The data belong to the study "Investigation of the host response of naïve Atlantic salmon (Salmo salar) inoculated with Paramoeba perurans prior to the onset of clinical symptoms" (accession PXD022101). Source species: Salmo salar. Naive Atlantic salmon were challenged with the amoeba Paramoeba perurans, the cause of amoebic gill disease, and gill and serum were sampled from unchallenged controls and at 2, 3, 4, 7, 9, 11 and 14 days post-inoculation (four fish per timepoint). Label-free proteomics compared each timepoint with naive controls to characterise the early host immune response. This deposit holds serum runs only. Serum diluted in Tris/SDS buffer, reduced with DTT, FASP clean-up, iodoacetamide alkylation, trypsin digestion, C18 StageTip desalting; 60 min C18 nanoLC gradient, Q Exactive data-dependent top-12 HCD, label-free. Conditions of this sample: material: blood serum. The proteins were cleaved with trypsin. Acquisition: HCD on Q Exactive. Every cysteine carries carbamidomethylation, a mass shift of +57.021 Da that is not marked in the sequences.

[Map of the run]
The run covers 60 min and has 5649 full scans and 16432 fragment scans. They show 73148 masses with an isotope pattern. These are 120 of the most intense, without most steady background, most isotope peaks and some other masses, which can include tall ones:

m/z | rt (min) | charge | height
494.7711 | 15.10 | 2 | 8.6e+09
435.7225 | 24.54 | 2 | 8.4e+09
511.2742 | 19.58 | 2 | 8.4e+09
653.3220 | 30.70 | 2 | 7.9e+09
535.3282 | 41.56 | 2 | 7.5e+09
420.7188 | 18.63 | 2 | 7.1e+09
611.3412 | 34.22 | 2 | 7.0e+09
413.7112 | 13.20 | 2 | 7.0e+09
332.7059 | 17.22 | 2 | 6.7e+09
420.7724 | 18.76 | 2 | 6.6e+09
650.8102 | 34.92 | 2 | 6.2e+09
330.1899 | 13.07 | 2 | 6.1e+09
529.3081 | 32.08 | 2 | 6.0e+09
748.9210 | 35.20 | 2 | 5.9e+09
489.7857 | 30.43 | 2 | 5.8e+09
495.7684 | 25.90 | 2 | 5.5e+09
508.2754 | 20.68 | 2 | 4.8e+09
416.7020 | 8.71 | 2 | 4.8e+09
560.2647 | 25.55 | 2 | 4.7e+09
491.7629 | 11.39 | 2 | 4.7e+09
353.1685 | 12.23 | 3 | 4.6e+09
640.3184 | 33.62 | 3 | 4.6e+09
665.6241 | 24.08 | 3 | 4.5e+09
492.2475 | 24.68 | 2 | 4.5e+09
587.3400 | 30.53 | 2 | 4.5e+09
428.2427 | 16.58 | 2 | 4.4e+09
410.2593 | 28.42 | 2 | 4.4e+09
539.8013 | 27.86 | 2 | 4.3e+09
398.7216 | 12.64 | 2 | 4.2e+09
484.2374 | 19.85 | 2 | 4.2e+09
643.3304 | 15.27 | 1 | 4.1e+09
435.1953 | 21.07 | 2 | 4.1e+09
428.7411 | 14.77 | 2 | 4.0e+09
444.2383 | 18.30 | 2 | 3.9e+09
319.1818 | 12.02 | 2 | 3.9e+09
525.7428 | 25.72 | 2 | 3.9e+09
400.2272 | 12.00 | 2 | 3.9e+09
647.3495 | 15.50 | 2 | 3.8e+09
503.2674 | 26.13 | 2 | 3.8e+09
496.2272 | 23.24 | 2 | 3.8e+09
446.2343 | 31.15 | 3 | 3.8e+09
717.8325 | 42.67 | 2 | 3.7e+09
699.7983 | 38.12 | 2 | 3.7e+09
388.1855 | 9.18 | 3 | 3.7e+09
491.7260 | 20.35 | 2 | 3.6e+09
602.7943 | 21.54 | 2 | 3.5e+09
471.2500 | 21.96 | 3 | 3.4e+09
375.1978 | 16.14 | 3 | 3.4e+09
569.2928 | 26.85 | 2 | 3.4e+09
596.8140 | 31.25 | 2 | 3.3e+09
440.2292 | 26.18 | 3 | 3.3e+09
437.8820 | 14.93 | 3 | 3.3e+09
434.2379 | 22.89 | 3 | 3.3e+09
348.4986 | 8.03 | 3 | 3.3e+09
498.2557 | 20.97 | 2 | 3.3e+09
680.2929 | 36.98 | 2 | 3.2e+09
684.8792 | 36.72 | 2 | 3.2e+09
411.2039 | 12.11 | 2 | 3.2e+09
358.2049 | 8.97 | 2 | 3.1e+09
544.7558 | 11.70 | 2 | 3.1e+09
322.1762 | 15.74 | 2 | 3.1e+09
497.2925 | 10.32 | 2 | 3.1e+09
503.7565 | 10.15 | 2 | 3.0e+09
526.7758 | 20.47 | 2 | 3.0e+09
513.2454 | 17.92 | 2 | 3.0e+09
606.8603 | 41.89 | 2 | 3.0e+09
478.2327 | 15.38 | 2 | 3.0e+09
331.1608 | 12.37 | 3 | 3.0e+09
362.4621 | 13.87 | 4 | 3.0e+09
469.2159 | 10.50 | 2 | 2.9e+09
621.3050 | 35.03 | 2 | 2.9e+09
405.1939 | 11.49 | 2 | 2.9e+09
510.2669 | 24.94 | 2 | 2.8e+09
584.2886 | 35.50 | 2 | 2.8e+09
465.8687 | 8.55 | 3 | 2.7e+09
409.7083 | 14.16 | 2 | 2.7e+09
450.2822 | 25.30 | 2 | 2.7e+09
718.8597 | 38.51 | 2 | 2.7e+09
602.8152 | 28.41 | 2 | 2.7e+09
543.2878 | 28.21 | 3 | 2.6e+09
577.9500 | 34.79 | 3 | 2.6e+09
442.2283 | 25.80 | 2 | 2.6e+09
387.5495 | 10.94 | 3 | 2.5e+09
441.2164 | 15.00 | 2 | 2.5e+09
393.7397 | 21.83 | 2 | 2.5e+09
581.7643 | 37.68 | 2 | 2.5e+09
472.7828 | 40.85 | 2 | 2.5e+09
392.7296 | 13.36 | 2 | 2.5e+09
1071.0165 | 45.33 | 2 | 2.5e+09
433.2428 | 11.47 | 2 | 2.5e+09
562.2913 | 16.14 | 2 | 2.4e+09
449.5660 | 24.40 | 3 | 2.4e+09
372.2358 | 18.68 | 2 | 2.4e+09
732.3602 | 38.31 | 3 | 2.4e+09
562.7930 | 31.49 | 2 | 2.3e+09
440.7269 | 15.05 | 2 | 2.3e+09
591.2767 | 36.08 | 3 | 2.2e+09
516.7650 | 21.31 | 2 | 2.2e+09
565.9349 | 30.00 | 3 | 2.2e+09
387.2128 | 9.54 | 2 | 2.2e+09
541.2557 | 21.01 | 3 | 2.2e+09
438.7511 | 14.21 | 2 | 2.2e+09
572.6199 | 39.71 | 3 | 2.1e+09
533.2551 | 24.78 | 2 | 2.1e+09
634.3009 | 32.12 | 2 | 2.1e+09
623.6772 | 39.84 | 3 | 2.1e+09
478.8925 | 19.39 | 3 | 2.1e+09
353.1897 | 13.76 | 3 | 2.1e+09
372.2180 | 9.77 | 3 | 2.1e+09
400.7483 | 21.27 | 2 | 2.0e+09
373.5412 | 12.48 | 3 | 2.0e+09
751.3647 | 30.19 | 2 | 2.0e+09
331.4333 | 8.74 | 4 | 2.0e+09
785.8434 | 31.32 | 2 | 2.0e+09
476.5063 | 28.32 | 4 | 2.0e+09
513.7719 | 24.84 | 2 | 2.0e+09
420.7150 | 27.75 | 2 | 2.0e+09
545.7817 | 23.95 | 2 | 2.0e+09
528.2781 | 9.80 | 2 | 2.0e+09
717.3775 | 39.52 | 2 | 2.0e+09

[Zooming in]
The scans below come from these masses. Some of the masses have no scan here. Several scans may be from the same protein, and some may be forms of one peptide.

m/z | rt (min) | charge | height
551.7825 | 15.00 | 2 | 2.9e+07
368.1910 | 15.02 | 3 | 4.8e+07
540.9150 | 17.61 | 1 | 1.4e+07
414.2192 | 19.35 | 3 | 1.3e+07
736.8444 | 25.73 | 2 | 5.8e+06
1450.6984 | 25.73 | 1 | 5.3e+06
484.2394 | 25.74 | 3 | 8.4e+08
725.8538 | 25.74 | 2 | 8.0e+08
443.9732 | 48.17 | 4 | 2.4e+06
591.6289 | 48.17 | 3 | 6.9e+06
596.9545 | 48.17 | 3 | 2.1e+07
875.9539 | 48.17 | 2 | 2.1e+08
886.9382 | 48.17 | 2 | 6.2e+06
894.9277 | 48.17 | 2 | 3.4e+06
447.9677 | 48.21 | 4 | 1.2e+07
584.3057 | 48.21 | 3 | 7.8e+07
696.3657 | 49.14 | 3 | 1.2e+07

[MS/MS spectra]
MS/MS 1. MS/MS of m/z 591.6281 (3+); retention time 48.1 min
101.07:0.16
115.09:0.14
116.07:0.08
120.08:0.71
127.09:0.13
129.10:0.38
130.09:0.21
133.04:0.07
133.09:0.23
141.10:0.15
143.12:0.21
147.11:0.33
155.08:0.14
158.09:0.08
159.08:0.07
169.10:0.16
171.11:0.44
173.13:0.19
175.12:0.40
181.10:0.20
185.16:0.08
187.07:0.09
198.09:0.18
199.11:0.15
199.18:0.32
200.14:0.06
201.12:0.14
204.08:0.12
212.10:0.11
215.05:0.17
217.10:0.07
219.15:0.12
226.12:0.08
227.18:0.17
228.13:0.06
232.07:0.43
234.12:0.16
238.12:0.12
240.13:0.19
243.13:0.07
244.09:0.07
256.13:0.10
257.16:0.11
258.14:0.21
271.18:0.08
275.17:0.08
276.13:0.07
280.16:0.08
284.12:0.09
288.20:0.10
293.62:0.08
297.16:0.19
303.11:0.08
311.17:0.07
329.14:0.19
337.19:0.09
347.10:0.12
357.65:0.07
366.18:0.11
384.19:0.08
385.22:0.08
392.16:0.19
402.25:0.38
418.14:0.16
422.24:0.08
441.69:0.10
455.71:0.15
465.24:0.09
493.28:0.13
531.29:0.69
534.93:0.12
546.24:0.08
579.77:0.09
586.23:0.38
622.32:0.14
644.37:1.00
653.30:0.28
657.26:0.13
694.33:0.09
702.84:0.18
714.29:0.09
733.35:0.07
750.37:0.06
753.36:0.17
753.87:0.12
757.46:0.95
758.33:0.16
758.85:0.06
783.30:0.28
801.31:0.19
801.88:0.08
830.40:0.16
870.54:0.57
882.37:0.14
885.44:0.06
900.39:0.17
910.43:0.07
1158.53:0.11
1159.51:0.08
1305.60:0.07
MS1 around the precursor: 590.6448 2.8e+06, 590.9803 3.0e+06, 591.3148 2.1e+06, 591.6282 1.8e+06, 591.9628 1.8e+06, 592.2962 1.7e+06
Explained peaks: {"y(1) +K": 147.11, "y(2) +Q": 275.17, "y(3) +F": 422.24, "y(4) +A": 493.28, "y(5) +E": 622.32, "y(6) +Q": 750.37, "y(10)": 1158.53, "y(10)(2+)": 579.77, "y(11) +F": 1305.60, "y(11)(2+)": 653.30, "y(12)(2+) +V": 702.84, "y(13)(2+) +T": 753.36, "y(14)(2+) +P": 801.88, "y(14)(3+)": 534.93, "y(15)(2+) +G": 830.40, "b(2) +LG": 171.11, "b(9)": 910.43, "y(1)-18": 129.10, "y(1)-17": 130.09, "y(2)-18": 257.16, "y(2)-17": 258.14, "y(6)-17": 733.35, "y(12)-17(2+)": 694.33, "a(2)": 143.12, "internal-GPT-18": 238.12, "internal-GPT": 256.13, "imm. Q": 101.07, "imm. F": 120.08}
Best candidate: LGPTVFSADIQEAFQK with a sodium ion in place of a proton (+21.982 Da) (unlocalised)
Confidence in the match: 0.90
Next best: n/a

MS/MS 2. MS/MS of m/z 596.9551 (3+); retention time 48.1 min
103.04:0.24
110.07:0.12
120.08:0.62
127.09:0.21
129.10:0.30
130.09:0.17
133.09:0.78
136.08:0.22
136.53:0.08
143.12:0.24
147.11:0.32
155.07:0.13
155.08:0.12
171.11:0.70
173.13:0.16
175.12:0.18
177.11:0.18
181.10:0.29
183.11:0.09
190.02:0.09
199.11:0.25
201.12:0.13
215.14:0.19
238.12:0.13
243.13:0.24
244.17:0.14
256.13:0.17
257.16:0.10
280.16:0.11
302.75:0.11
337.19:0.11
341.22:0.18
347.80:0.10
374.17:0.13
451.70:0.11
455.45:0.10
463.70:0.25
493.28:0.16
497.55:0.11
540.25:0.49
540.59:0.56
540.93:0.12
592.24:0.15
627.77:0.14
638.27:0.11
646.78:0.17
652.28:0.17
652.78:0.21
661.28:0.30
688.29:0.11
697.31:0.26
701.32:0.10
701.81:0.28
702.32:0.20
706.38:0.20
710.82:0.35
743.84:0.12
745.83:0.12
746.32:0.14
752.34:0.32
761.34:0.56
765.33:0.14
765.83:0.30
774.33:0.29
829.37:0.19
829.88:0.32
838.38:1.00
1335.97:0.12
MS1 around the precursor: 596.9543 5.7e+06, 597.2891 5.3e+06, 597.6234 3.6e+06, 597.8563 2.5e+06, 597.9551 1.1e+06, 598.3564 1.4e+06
Explained peaks: {"y(1) +K": 147.11, "y(4) +AFQ": 493.28, "y(11)(2+)": 661.28, "y(12)(2+) +V": 710.82, "y(13)(2+) +T": 761.34, "y(14)(3+) +P": 540.25, "y(15)(2+) +G": 838.38, "b(2) +LG": 171.11, "y(1)-18": 129.10, "y(1)-17": 130.09, "y(2)-18": 257.16, "y(11)-18(2+)": 652.28, "y(11)-17(2+)": 652.78, "y(12)-18(2+)": 701.81, "y(12)-17(2+)": 702.32, "y(13)-18(2+)": 752.34, "y(15)-18(2+)": 829.37, "y(15)-17(2+)": 829.88, "a(2)": 143.12, "internal-GPT-18": 238.12, "internal-GPT": 256.13, "imm. F": 120.08, "y(14)(3+) M+1": 540.59}
Best candidate: LGPTVFSADIQEAFQK plus a calcium ion in place of two protons (+37.947 Da), site not determined
Confidence in the match: 0.40
Next best: n/a

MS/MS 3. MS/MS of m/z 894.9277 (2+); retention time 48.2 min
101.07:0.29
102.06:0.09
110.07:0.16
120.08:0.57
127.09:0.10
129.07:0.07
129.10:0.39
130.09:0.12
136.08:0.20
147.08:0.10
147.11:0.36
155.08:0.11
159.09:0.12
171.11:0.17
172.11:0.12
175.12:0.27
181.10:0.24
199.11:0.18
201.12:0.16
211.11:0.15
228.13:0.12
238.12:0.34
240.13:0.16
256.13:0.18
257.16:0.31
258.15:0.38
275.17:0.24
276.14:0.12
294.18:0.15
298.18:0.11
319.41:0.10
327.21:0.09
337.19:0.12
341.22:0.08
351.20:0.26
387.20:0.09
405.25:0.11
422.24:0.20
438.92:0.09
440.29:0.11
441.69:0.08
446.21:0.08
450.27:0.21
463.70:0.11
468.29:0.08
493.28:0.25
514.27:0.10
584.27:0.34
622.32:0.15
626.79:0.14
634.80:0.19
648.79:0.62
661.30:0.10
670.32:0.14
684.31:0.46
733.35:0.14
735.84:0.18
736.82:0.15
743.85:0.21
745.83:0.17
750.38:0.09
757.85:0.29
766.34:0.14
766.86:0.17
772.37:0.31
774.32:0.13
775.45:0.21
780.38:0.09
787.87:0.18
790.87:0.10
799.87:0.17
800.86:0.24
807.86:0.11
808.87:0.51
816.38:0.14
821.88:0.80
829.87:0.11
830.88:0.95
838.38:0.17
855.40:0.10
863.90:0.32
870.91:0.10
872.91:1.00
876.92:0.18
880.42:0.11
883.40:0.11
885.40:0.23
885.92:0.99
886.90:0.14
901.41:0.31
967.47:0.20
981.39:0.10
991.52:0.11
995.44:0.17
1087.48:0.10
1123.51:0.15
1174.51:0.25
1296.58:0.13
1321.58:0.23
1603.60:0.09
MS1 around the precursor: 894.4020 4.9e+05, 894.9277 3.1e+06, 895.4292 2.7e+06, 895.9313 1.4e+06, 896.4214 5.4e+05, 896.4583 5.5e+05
Compared with scan 1, the neutral mass is about 15.98 Da heavier. The peaks in common include that scan's b(2), y(1), y(2), y(3), y(4), y(5) and y(6). Shifted by that mass, divided by the ion's charge: that scan's y(10) to 1174.51, y(11) to 1321.58, y(11)(2+) to 661.30, y(15)(2+) to 838.38.
Explained peaks: {"y(1) +K": 147.11, "y(2) +Q": 275.17, "y(3) +F": 422.24, "y(4) +A": 493.28, "y(5) +E": 622.32, "y(6) +Q": 750.38, "y(9) +AD[Cation:Ca]I": 1087.48, "y(10) +S": 1174.51, "y(11) +F": 1321.58, "y(11)(2+)": 661.30, "y(15)(2+)": 838.38, "b(2) +LG": 171.11, "b(5) +PTV": 468.29, "b(12)": 1296.58, "y(1)-18": 129.10, "y(1)-17": 130.09, "y(2)-18": 257.16, "y(2)-17": 258.15, "y(6)-17": 733.35, "y(14)-18(2+)": 800.86, "y(15)-17(2+)": 829.87, "b(4)-18": 351.20, "b(5)-18": 450.27, "a(5)": 440.29, "p-18(2+)": 885.92, "internal-GPT-18": 238.12, "internal-GPT": 256.13, "internal-PTV": 298.18, "imm. Q": 101.07, "imm. E": 102.06, "imm. F": 120.08}
Best candidate: LGPTVFSADIQEAFQK with a calcium ion in place of two protons (+37.947 Da) (unlocalised)
Confidence in the match: 0.90
Next best: n/a

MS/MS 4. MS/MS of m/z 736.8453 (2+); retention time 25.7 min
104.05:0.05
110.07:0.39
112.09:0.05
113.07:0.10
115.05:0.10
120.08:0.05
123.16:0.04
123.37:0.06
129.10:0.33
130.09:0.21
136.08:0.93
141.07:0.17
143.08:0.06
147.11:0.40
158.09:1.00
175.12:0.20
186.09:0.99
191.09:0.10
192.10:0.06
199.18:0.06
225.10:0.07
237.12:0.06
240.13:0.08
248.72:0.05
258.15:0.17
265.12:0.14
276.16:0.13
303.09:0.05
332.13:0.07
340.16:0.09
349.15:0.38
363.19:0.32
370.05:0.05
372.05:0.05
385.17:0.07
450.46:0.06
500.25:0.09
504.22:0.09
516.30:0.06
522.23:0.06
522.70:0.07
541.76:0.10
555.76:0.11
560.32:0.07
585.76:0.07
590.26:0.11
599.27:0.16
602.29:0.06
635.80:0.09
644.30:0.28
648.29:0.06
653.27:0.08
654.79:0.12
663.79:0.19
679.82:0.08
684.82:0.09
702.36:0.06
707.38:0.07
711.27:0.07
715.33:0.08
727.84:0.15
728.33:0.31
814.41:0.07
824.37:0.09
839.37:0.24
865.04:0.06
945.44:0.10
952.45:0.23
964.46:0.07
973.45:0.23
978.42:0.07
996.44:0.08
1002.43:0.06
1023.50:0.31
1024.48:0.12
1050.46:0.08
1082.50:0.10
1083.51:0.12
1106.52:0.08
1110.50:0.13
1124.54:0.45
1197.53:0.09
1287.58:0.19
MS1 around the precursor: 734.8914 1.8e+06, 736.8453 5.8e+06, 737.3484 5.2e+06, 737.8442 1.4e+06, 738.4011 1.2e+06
Explained peaks: -
Best candidate: no confident match

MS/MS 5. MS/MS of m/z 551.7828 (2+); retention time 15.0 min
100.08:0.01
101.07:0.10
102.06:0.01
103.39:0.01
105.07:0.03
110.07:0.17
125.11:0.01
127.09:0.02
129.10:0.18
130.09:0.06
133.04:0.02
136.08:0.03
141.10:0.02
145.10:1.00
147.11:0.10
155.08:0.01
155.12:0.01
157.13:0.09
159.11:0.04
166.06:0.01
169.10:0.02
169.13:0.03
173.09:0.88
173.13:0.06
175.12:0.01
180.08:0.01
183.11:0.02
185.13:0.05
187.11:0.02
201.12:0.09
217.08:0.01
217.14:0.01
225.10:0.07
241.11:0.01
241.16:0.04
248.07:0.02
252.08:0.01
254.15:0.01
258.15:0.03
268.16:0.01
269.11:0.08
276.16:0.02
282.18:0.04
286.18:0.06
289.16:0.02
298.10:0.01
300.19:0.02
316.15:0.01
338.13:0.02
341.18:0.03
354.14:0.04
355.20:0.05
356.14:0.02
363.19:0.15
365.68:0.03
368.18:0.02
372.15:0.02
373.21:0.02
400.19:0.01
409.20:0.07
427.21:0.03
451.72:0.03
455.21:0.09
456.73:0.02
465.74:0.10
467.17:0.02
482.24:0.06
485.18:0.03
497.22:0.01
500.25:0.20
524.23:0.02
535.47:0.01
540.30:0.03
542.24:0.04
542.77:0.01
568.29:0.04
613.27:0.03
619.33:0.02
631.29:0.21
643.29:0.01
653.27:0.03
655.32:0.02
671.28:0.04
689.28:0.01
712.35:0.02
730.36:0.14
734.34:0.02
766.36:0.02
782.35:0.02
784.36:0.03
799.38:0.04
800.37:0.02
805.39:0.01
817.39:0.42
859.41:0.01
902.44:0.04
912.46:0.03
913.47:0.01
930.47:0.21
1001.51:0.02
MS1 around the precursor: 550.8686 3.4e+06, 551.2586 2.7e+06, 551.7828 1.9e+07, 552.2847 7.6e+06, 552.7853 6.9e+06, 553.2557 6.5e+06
Explained peaks: {"y(1) +K": 147.11, "y(2) +E": 276.16, "y(3) +S": 363.19, "y(4) +H": 500.25, "y(5) +M": 631.29, "y(5)(2+)": 316.15, "y(6) +V": 730.36, "y(6)(2+)": 365.68, "y(7) +S": 817.39, "y(7)(2+)": 409.20, "y(8) +L": 930.47, "y(8)(2+)": 465.74, "y(9) +A": 1001.51, "b(2) +TA": 173.09, "b(3) +L": 286.18, "b(4) +S": 373.21, "y(1)-18": 129.10, "y(1)-17": 130.09, "y(2)-18": 258.15, "y(4)-18": 482.24, "y(5)-18": 613.27, "y(6)-18": 712.35, "y(7)-18": 799.38, "y(7)-18(2+)": 400.19, "y(8)-18": 912.46, "y(8)-18(2+)": 456.73, "b(2)-18": 155.08, "b(3)-18": 268.16, "b(4)-18": 355.20, "a(2)": 145.10, "internal-AL-28": 157.13, "internal-SV-28": 159.11, "internal-SV-18": 169.10, "internal-LS-28": 173.13, "internal-LS-18": 183.11, "internal-AL": 185.13, "internal-SV": 187.11, "internal-LS": 201.12, "internal-SE": 217.08, "internal-HS": 225.10, "internal-MH-28": 241.11, "internal-MH": 269.11, "internal-LSV-18": 282.18, "internal-LSV": 300.19, "internal-MHS-18": 338.13, "internal-HSE": 354.14, "internal-MHS": 356.14, "internal-VMH": 368.18, "internal-SVMH": 455.21, "internal-MHSE": 485.18, "imm. E": 102.06, "imm. H": 110.07}
Best candidate: TALSVMHSEK
Confidence in the match: 0.99
Next best: n/a

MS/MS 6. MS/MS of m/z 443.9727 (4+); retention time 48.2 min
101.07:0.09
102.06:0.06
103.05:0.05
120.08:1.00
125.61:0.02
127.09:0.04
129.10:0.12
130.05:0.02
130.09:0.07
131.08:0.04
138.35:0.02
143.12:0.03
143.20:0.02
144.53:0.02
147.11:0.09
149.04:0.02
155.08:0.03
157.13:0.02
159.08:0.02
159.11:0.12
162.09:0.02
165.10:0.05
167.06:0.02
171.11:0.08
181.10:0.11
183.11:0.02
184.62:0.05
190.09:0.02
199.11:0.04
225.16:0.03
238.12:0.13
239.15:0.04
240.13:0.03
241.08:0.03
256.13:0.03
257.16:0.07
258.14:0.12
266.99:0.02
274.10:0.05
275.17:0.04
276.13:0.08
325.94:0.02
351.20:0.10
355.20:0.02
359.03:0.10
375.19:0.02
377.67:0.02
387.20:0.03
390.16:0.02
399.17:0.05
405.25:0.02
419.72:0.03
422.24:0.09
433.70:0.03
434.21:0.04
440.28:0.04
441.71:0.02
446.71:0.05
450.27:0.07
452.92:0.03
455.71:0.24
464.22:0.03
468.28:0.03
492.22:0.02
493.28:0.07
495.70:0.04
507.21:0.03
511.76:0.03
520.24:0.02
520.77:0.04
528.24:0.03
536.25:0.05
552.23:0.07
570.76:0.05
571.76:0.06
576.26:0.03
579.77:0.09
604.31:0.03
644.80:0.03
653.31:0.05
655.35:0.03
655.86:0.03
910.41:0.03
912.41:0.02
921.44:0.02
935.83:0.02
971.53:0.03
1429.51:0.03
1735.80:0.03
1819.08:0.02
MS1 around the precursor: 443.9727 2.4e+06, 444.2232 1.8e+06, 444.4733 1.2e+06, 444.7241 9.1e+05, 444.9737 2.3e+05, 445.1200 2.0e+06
Same neutral mass as scan 1, at another charge and at about the same time. Recurring here: that scan's b(2), y(1), y(2), y(3), y(4), y(10)(2+) and y(11)(2+).
Explained peaks: {"y(1) +K": 147.11, "y(2) +Q": 275.17, "y(3) +F": 422.24, "y(4) +A": 493.28, "y(9)(2+)": 536.25, "y(10)(2+) +S": 579.77, "y(11)(2+) +F": 653.31, "b(2) +LG": 171.11, "b(5) +PTV": 468.28, "y(1)-18": 129.10, "y(1)-17": 130.09, "y(2)-18": 257.16, "y(2)-17": 258.14, "y(5)-18": 604.31, "y(8)-17(2+)": 492.22, "y(10)-18(2+)": 570.76, "y(11)-17(2+)": 644.80, "b(4)-18": 351.20, "b(5)-18": 450.27, "a(2)": 143.12, "a(5)": 440.28, "internal-GP-28": 127.09, "internal-SA-28": 131.08, "internal-GP": 155.08, "internal-SA": 159.08, "internal-PT-18": 181.10, "internal-PT": 199.11, "internal-GPT-18": 238.12, "internal-GPT": 256.13, "internal-FQ": 276.13, "internal-GPTV": 355.20, "imm. Q": 101.07, "imm. E": 102.06, "imm. F": 120.08}
Best candidate: LGPTVFSADIQEAFQK, carrying a sodium ion in place of a proton (+21.982 Da) at an undetermined site
Confidence in the match: 0.90
Next best: n/a

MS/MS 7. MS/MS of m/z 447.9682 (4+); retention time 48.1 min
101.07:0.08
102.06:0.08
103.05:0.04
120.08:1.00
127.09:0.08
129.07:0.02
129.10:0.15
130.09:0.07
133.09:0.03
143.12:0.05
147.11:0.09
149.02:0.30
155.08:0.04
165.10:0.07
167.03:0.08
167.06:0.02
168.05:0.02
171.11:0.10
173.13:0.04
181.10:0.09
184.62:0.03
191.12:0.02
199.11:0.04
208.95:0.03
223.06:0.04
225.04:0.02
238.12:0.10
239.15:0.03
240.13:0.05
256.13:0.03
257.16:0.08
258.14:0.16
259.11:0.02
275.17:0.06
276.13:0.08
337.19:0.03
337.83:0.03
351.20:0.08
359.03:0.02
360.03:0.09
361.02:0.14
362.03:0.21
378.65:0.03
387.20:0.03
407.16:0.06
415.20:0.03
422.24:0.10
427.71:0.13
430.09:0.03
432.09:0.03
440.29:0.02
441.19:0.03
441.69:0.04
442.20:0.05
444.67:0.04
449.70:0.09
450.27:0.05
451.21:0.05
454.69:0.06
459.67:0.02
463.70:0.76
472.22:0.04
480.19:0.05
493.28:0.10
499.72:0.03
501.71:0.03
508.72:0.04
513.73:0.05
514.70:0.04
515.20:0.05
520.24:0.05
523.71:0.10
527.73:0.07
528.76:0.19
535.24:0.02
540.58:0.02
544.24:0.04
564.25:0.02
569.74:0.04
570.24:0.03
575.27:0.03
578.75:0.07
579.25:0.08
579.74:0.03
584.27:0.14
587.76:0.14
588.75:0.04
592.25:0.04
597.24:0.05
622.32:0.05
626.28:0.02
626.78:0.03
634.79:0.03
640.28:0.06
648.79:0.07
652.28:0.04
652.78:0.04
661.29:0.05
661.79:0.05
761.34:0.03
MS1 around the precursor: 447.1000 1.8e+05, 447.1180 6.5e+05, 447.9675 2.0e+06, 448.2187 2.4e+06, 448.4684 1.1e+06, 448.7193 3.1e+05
Same neutral mass as scan 3, in a different charge state and at about the same time. The peaks in common include that scan's b(2), y(1), y(2), y(3), y(4), y(5) and y(11)(2+).
Explained peaks: {"y(1) +K": 147.11, "y(2) +Q": 275.17, "y(3) +F": 422.24, "y(4) +A": 493.28, "y(5) +E": 622.32, "y(8)(2+) +D[Cation:Ca]IQ": 508.72, "y(9)(2+) +A": 544.24, "y(10)(2+) +S": 587.76, "y(11)(2+) +F": 661.29, "b(2) +LG": 171.11, "y(1)-18": 129.10, "y(1)-17": 130.09, "y(2)-18": 257.16, "y(2)-17": 258.14, "y(8)-18(2+)": 499.72, "y(9)-18(2+)": 535.24, "y(10)-18(2+)": 578.75, "y(10)-17(2+)": 579.25, "y(11)-18(2+)": 652.28, "y(11)-17(2+)": 652.78, "b(4)-18": 351.20, "b(5)-18": 450.27, "a(2)": 143.12, "internal-GPT-18": 238.12, "internal-GPT": 256.13, "imm. Q": 101.07, "imm. E": 102.06, "imm. F": 120.08, "y(11)(2+) M+1": 661.79}
Best candidate: LGPTVFSADIQEAFQK plus a calcium ion in place of two protons (+37.947 Da), site not determined
Confidence in the match: 0.90
Next best: n/a

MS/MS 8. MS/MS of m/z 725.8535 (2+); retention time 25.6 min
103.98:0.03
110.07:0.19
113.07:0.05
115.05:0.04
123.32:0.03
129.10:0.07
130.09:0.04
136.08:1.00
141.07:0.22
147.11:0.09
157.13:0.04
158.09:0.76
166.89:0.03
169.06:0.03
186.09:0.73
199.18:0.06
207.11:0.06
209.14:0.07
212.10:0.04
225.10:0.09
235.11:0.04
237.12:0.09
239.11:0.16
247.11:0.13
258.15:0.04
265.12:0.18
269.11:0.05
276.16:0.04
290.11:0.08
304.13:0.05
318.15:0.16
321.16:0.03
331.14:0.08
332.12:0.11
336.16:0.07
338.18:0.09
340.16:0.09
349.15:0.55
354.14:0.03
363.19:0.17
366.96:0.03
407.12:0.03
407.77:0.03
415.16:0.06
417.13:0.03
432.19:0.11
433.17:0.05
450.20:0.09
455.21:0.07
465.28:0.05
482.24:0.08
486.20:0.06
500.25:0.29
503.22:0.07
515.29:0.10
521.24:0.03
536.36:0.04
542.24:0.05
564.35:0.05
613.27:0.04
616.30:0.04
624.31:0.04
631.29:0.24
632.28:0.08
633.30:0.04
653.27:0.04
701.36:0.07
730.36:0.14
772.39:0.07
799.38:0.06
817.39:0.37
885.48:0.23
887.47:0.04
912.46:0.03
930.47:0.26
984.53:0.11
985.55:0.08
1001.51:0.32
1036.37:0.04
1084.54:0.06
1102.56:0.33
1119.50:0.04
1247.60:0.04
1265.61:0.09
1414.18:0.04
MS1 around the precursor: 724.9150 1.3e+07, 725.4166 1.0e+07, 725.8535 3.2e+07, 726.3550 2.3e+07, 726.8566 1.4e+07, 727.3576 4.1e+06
Compared with scan 5, the neutral mass is about 348.14 Da heavier. Shared peaks include scan 5's y(2), y(3), y(4), y(5), y(6), y(7), y(8) and y(9). Moved by the same mass: that scan's b(2) to 521.24 (b(5) here).
Explained peaks: {"y(1) +K": 147.11, "y(2) +E": 276.16, "y(3) +S": 363.19, "y(4) +H": 500.25, "y(5) +M": 631.29, "y(6) +V": 730.36, "y(7) +S": 817.39, "y(8) +L": 930.47, "y(9) +A": 1001.51, "y(10) +T": 1102.56, "y(11) +Y": 1265.61, "b(2) +NA": 186.09, "b(3) +Y": 349.15, "b(4) +T": 450.20, "b(5) +A": 521.24, "y(1)-18": 129.10, "y(1)-17": 130.09, "y(2)-18": 258.15, "y(4)-18": 482.24, "y(5)-18": 613.27, "y(7)-18": 799.38, "y(8)-18": 912.46, "y(10)-18": 1084.54, "y(11)-18": 1247.60, "y(11)-18(2+)": 624.31, "b(2)-17": 169.06, "b(3)-18": 331.14, "b(3)-17": 332.12, "b(4)-18": 432.19, "b(4)-17": 433.17, "b(5)-18": 503.22, "a(2)": 158.09, "a(3)": 321.16, "internal-AY-28": 207.11, "internal-HS": 225.10, "internal-AY": 235.11, "internal-YT-28": 237.12, "internal-YT-18": 247.11, "internal-YT": 265.12, "internal-MH": 269.11, "internal-SVM": 318.15, "internal-AYT": 336.16, "internal-HSE": 354.14, "internal-SVMH": 455.21, "imm. H": 110.07, "imm. Y": 136.08}
Best candidate: NAYTALSVMHSEK
Confidence in the match: 0.99
Next best: n/a
Probable co-eluting peptide: LITHVLAGEPVGSR [z=2] - b(4) 465.28, y(5) 515.29, b(5) 564.35, y(7) 701.36, y(8) 772.39, y(9) 885.48

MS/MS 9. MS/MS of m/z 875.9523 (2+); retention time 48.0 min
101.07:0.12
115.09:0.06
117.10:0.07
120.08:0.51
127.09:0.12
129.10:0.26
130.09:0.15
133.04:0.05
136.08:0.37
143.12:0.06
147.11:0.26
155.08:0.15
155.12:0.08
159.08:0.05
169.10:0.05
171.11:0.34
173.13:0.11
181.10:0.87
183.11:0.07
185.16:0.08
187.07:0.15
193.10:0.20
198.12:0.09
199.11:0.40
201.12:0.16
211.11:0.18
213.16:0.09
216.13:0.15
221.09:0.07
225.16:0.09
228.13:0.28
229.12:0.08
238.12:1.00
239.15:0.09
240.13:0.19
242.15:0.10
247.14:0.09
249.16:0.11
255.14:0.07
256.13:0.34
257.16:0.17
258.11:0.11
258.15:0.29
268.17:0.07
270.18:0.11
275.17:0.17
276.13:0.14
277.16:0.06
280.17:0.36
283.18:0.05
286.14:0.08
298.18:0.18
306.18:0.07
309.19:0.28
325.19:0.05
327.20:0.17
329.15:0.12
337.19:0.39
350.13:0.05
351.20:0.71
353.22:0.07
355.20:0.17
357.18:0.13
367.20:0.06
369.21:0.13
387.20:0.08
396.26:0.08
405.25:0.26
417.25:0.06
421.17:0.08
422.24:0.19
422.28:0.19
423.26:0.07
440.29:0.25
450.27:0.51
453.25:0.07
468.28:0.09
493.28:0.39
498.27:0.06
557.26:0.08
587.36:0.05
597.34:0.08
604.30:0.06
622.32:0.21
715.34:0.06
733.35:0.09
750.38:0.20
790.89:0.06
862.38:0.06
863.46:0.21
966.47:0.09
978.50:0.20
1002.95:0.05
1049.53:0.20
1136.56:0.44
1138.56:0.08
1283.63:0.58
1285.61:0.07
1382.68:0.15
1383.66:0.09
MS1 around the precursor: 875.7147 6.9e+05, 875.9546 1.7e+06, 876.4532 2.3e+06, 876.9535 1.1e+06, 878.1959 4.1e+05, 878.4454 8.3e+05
Compared with scan 6, this peptide measures about 21.97 Da lighter. The peaks in common include scan 6's b(2), b(5), y(1), y(2), y(3) and y(4).
Explained peaks: {"y(1) +K": 147.11, "y(2) +Q": 275.17, "y(3) +F": 422.24, "y(4) +A": 493.28, "y(5) +E": 622.32, "y(6) +Q": 750.38, "y(7) +I": 863.46, "y(8) +D": 978.50, "y(9) +A": 1049.53, "y(10) +S": 1136.56, "y(11) +F": 1283.63, "y(12) +V": 1382.68, "y(14)(2+) +PT": 790.89, "b(2) +LG": 171.11, "b(3) +P": 268.17, "b(4) +T": 369.21, "b(5) +V": 468.28, "y(1)-18": 129.10, "y(1)-17": 130.09, "y(2)-18": 257.16, "y(2)-17": 258.15, "y(5)-18": 604.30, "y(6)-17": 733.35, "b(4)-18": 351.20, "b(5)-18": 450.27, "b(6)-18": 597.34, "a(2)": 143.12, "a(5)": 440.29, "internal-GPT-18": 238.12, "internal-GPT": 256.13, "internal-PTV-18": 280.17, "internal-PTV": 298.18, "internal-QEA": 329.15, "internal-GPTV": 355.20, "internal-DIQ": 357.18, "internal-FSAD": 421.17, "imm. Q": 101.07, "imm. F": 120.08}
Best candidate: LGPTVFSADIQEAFQK
Confidence in the match: 0.99
Next best: n/a

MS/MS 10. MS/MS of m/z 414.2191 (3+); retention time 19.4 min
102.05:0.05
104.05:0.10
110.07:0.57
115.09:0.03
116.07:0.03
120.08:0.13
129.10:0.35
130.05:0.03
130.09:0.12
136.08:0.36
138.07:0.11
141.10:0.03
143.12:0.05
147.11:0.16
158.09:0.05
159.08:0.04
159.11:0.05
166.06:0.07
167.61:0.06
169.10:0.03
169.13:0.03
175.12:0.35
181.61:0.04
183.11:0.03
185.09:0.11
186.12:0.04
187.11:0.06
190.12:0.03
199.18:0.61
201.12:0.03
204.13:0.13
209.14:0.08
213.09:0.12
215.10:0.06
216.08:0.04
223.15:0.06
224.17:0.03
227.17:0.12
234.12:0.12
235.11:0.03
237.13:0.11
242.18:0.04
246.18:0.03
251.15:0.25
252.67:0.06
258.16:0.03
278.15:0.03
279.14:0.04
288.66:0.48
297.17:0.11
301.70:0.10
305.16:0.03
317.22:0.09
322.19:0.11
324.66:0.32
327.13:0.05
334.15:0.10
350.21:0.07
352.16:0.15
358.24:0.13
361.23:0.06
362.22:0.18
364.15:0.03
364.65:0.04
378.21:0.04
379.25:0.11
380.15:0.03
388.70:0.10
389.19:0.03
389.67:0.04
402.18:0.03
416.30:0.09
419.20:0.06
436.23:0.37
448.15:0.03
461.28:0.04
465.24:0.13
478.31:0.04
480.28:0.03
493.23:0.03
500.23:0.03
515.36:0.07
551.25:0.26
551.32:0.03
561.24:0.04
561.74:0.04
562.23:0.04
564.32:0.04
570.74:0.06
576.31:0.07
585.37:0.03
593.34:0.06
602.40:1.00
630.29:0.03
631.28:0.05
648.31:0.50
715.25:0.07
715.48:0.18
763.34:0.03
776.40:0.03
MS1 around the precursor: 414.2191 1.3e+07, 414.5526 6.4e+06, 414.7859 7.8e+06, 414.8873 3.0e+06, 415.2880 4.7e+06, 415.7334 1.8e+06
Explained peaks: {"y(1) +R": 175.12, "y(2) +F": 322.19, "y(3) +N": 436.23, "y(4) +D": 551.25, "y(5) +P": 648.31, "y(5)(2+)": 324.66, "y(6) +D": 763.34, "y(8)(2+) +HV": 500.23, "b(2) +KL": 242.18, "b(3) +H": 379.25, "b(3)(2+)": 190.12, "b(4) +V": 478.31, "b(5) +D": 593.34, "b(5)(2+)": 297.17, "y(1)-17": 158.09, "y(2)-17": 305.16, "y(3)-17": 419.20, "y(5)-18": 630.29, "y(5)-17": 631.28, "b(2)-18": 224.17, "b(3)-18": 361.23, "b(3)-17": 362.22, "b(3)-17(2+)": 181.61, "b(4)-17": 461.28, "b(5)-17": 576.31, "b(5)-17(2+)": 288.66, "internal-PDN": 327.13, "internal-HVD": 352.16, "internal-LHVD": 465.24, "imm. H": 110.07, "imm. F": 120.08}
Best candidate: KLHVDPDNFR
Confidence in the match: 0.99
Next best: n/a

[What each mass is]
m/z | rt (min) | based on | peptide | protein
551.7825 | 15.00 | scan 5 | TALSVMHSEK | hbb (or a close relative)
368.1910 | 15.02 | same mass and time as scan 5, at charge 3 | TALSVMHSEK | hbb (or a close relative)
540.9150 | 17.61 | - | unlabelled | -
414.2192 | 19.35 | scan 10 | KLHVDPDNFR | hbb (or a close relative)
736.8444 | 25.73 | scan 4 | unlabelled | -
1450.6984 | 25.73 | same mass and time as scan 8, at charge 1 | NAYTALSVMHSEK | hbb (or a close relative)
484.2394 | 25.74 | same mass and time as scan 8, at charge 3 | NAYTALSVMHSEK | hbb (or a close relative)
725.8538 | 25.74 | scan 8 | NAYTALSVMHSEK | hbb (or a close relative)
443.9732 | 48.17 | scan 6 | LGPTVFSADIQEAFQK + a sodium ion in place of a proton (+21.982 Da) (site open) | hbb (or a close relative)
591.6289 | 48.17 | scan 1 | LGPTVFSADIQEAFQK with a sodium ion in place of a proton (+21.982 Da); the site is not settled | hbb (or a close relative)
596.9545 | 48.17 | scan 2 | LGPTVFSADIQEAFQK plus a calcium ion in place of two protons (+37.947 Da), site not determined (only a guess) | hbb (or a close relative), if the peptide is right
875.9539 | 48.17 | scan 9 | LGPTVFSADIQEAFQK | hbb (or a close relative)
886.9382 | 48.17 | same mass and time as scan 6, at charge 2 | LGPTVFSADIQEAFQK with a sodium ion in place of a proton (+21.982 Da); the site is not settled | hbb (or a close relative)
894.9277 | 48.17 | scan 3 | LGPTVFSADIQEAFQK and a calcium ion in place of two protons (+37.947 Da), position not fixed by the fragments | hbb (or a close relative)
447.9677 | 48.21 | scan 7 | LGPTVFSADIQEAFQK, carrying a calcium ion in place of two protons (+37.947 Da) at an undetermined site | hbb (or a close relative)
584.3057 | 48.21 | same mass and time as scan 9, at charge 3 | LGPTVFSADIQEAFQK | hbb (or a close relative)
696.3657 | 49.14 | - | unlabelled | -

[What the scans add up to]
- Scans 1, 3, 5, 6, 7, 8, 9 and 10: 4 peptides of Hemoglobin subunit beta (hbb, Q91473). These scans cover residues 84-105 and 119-134 of its 148 residues. Scan 2 may belong here too.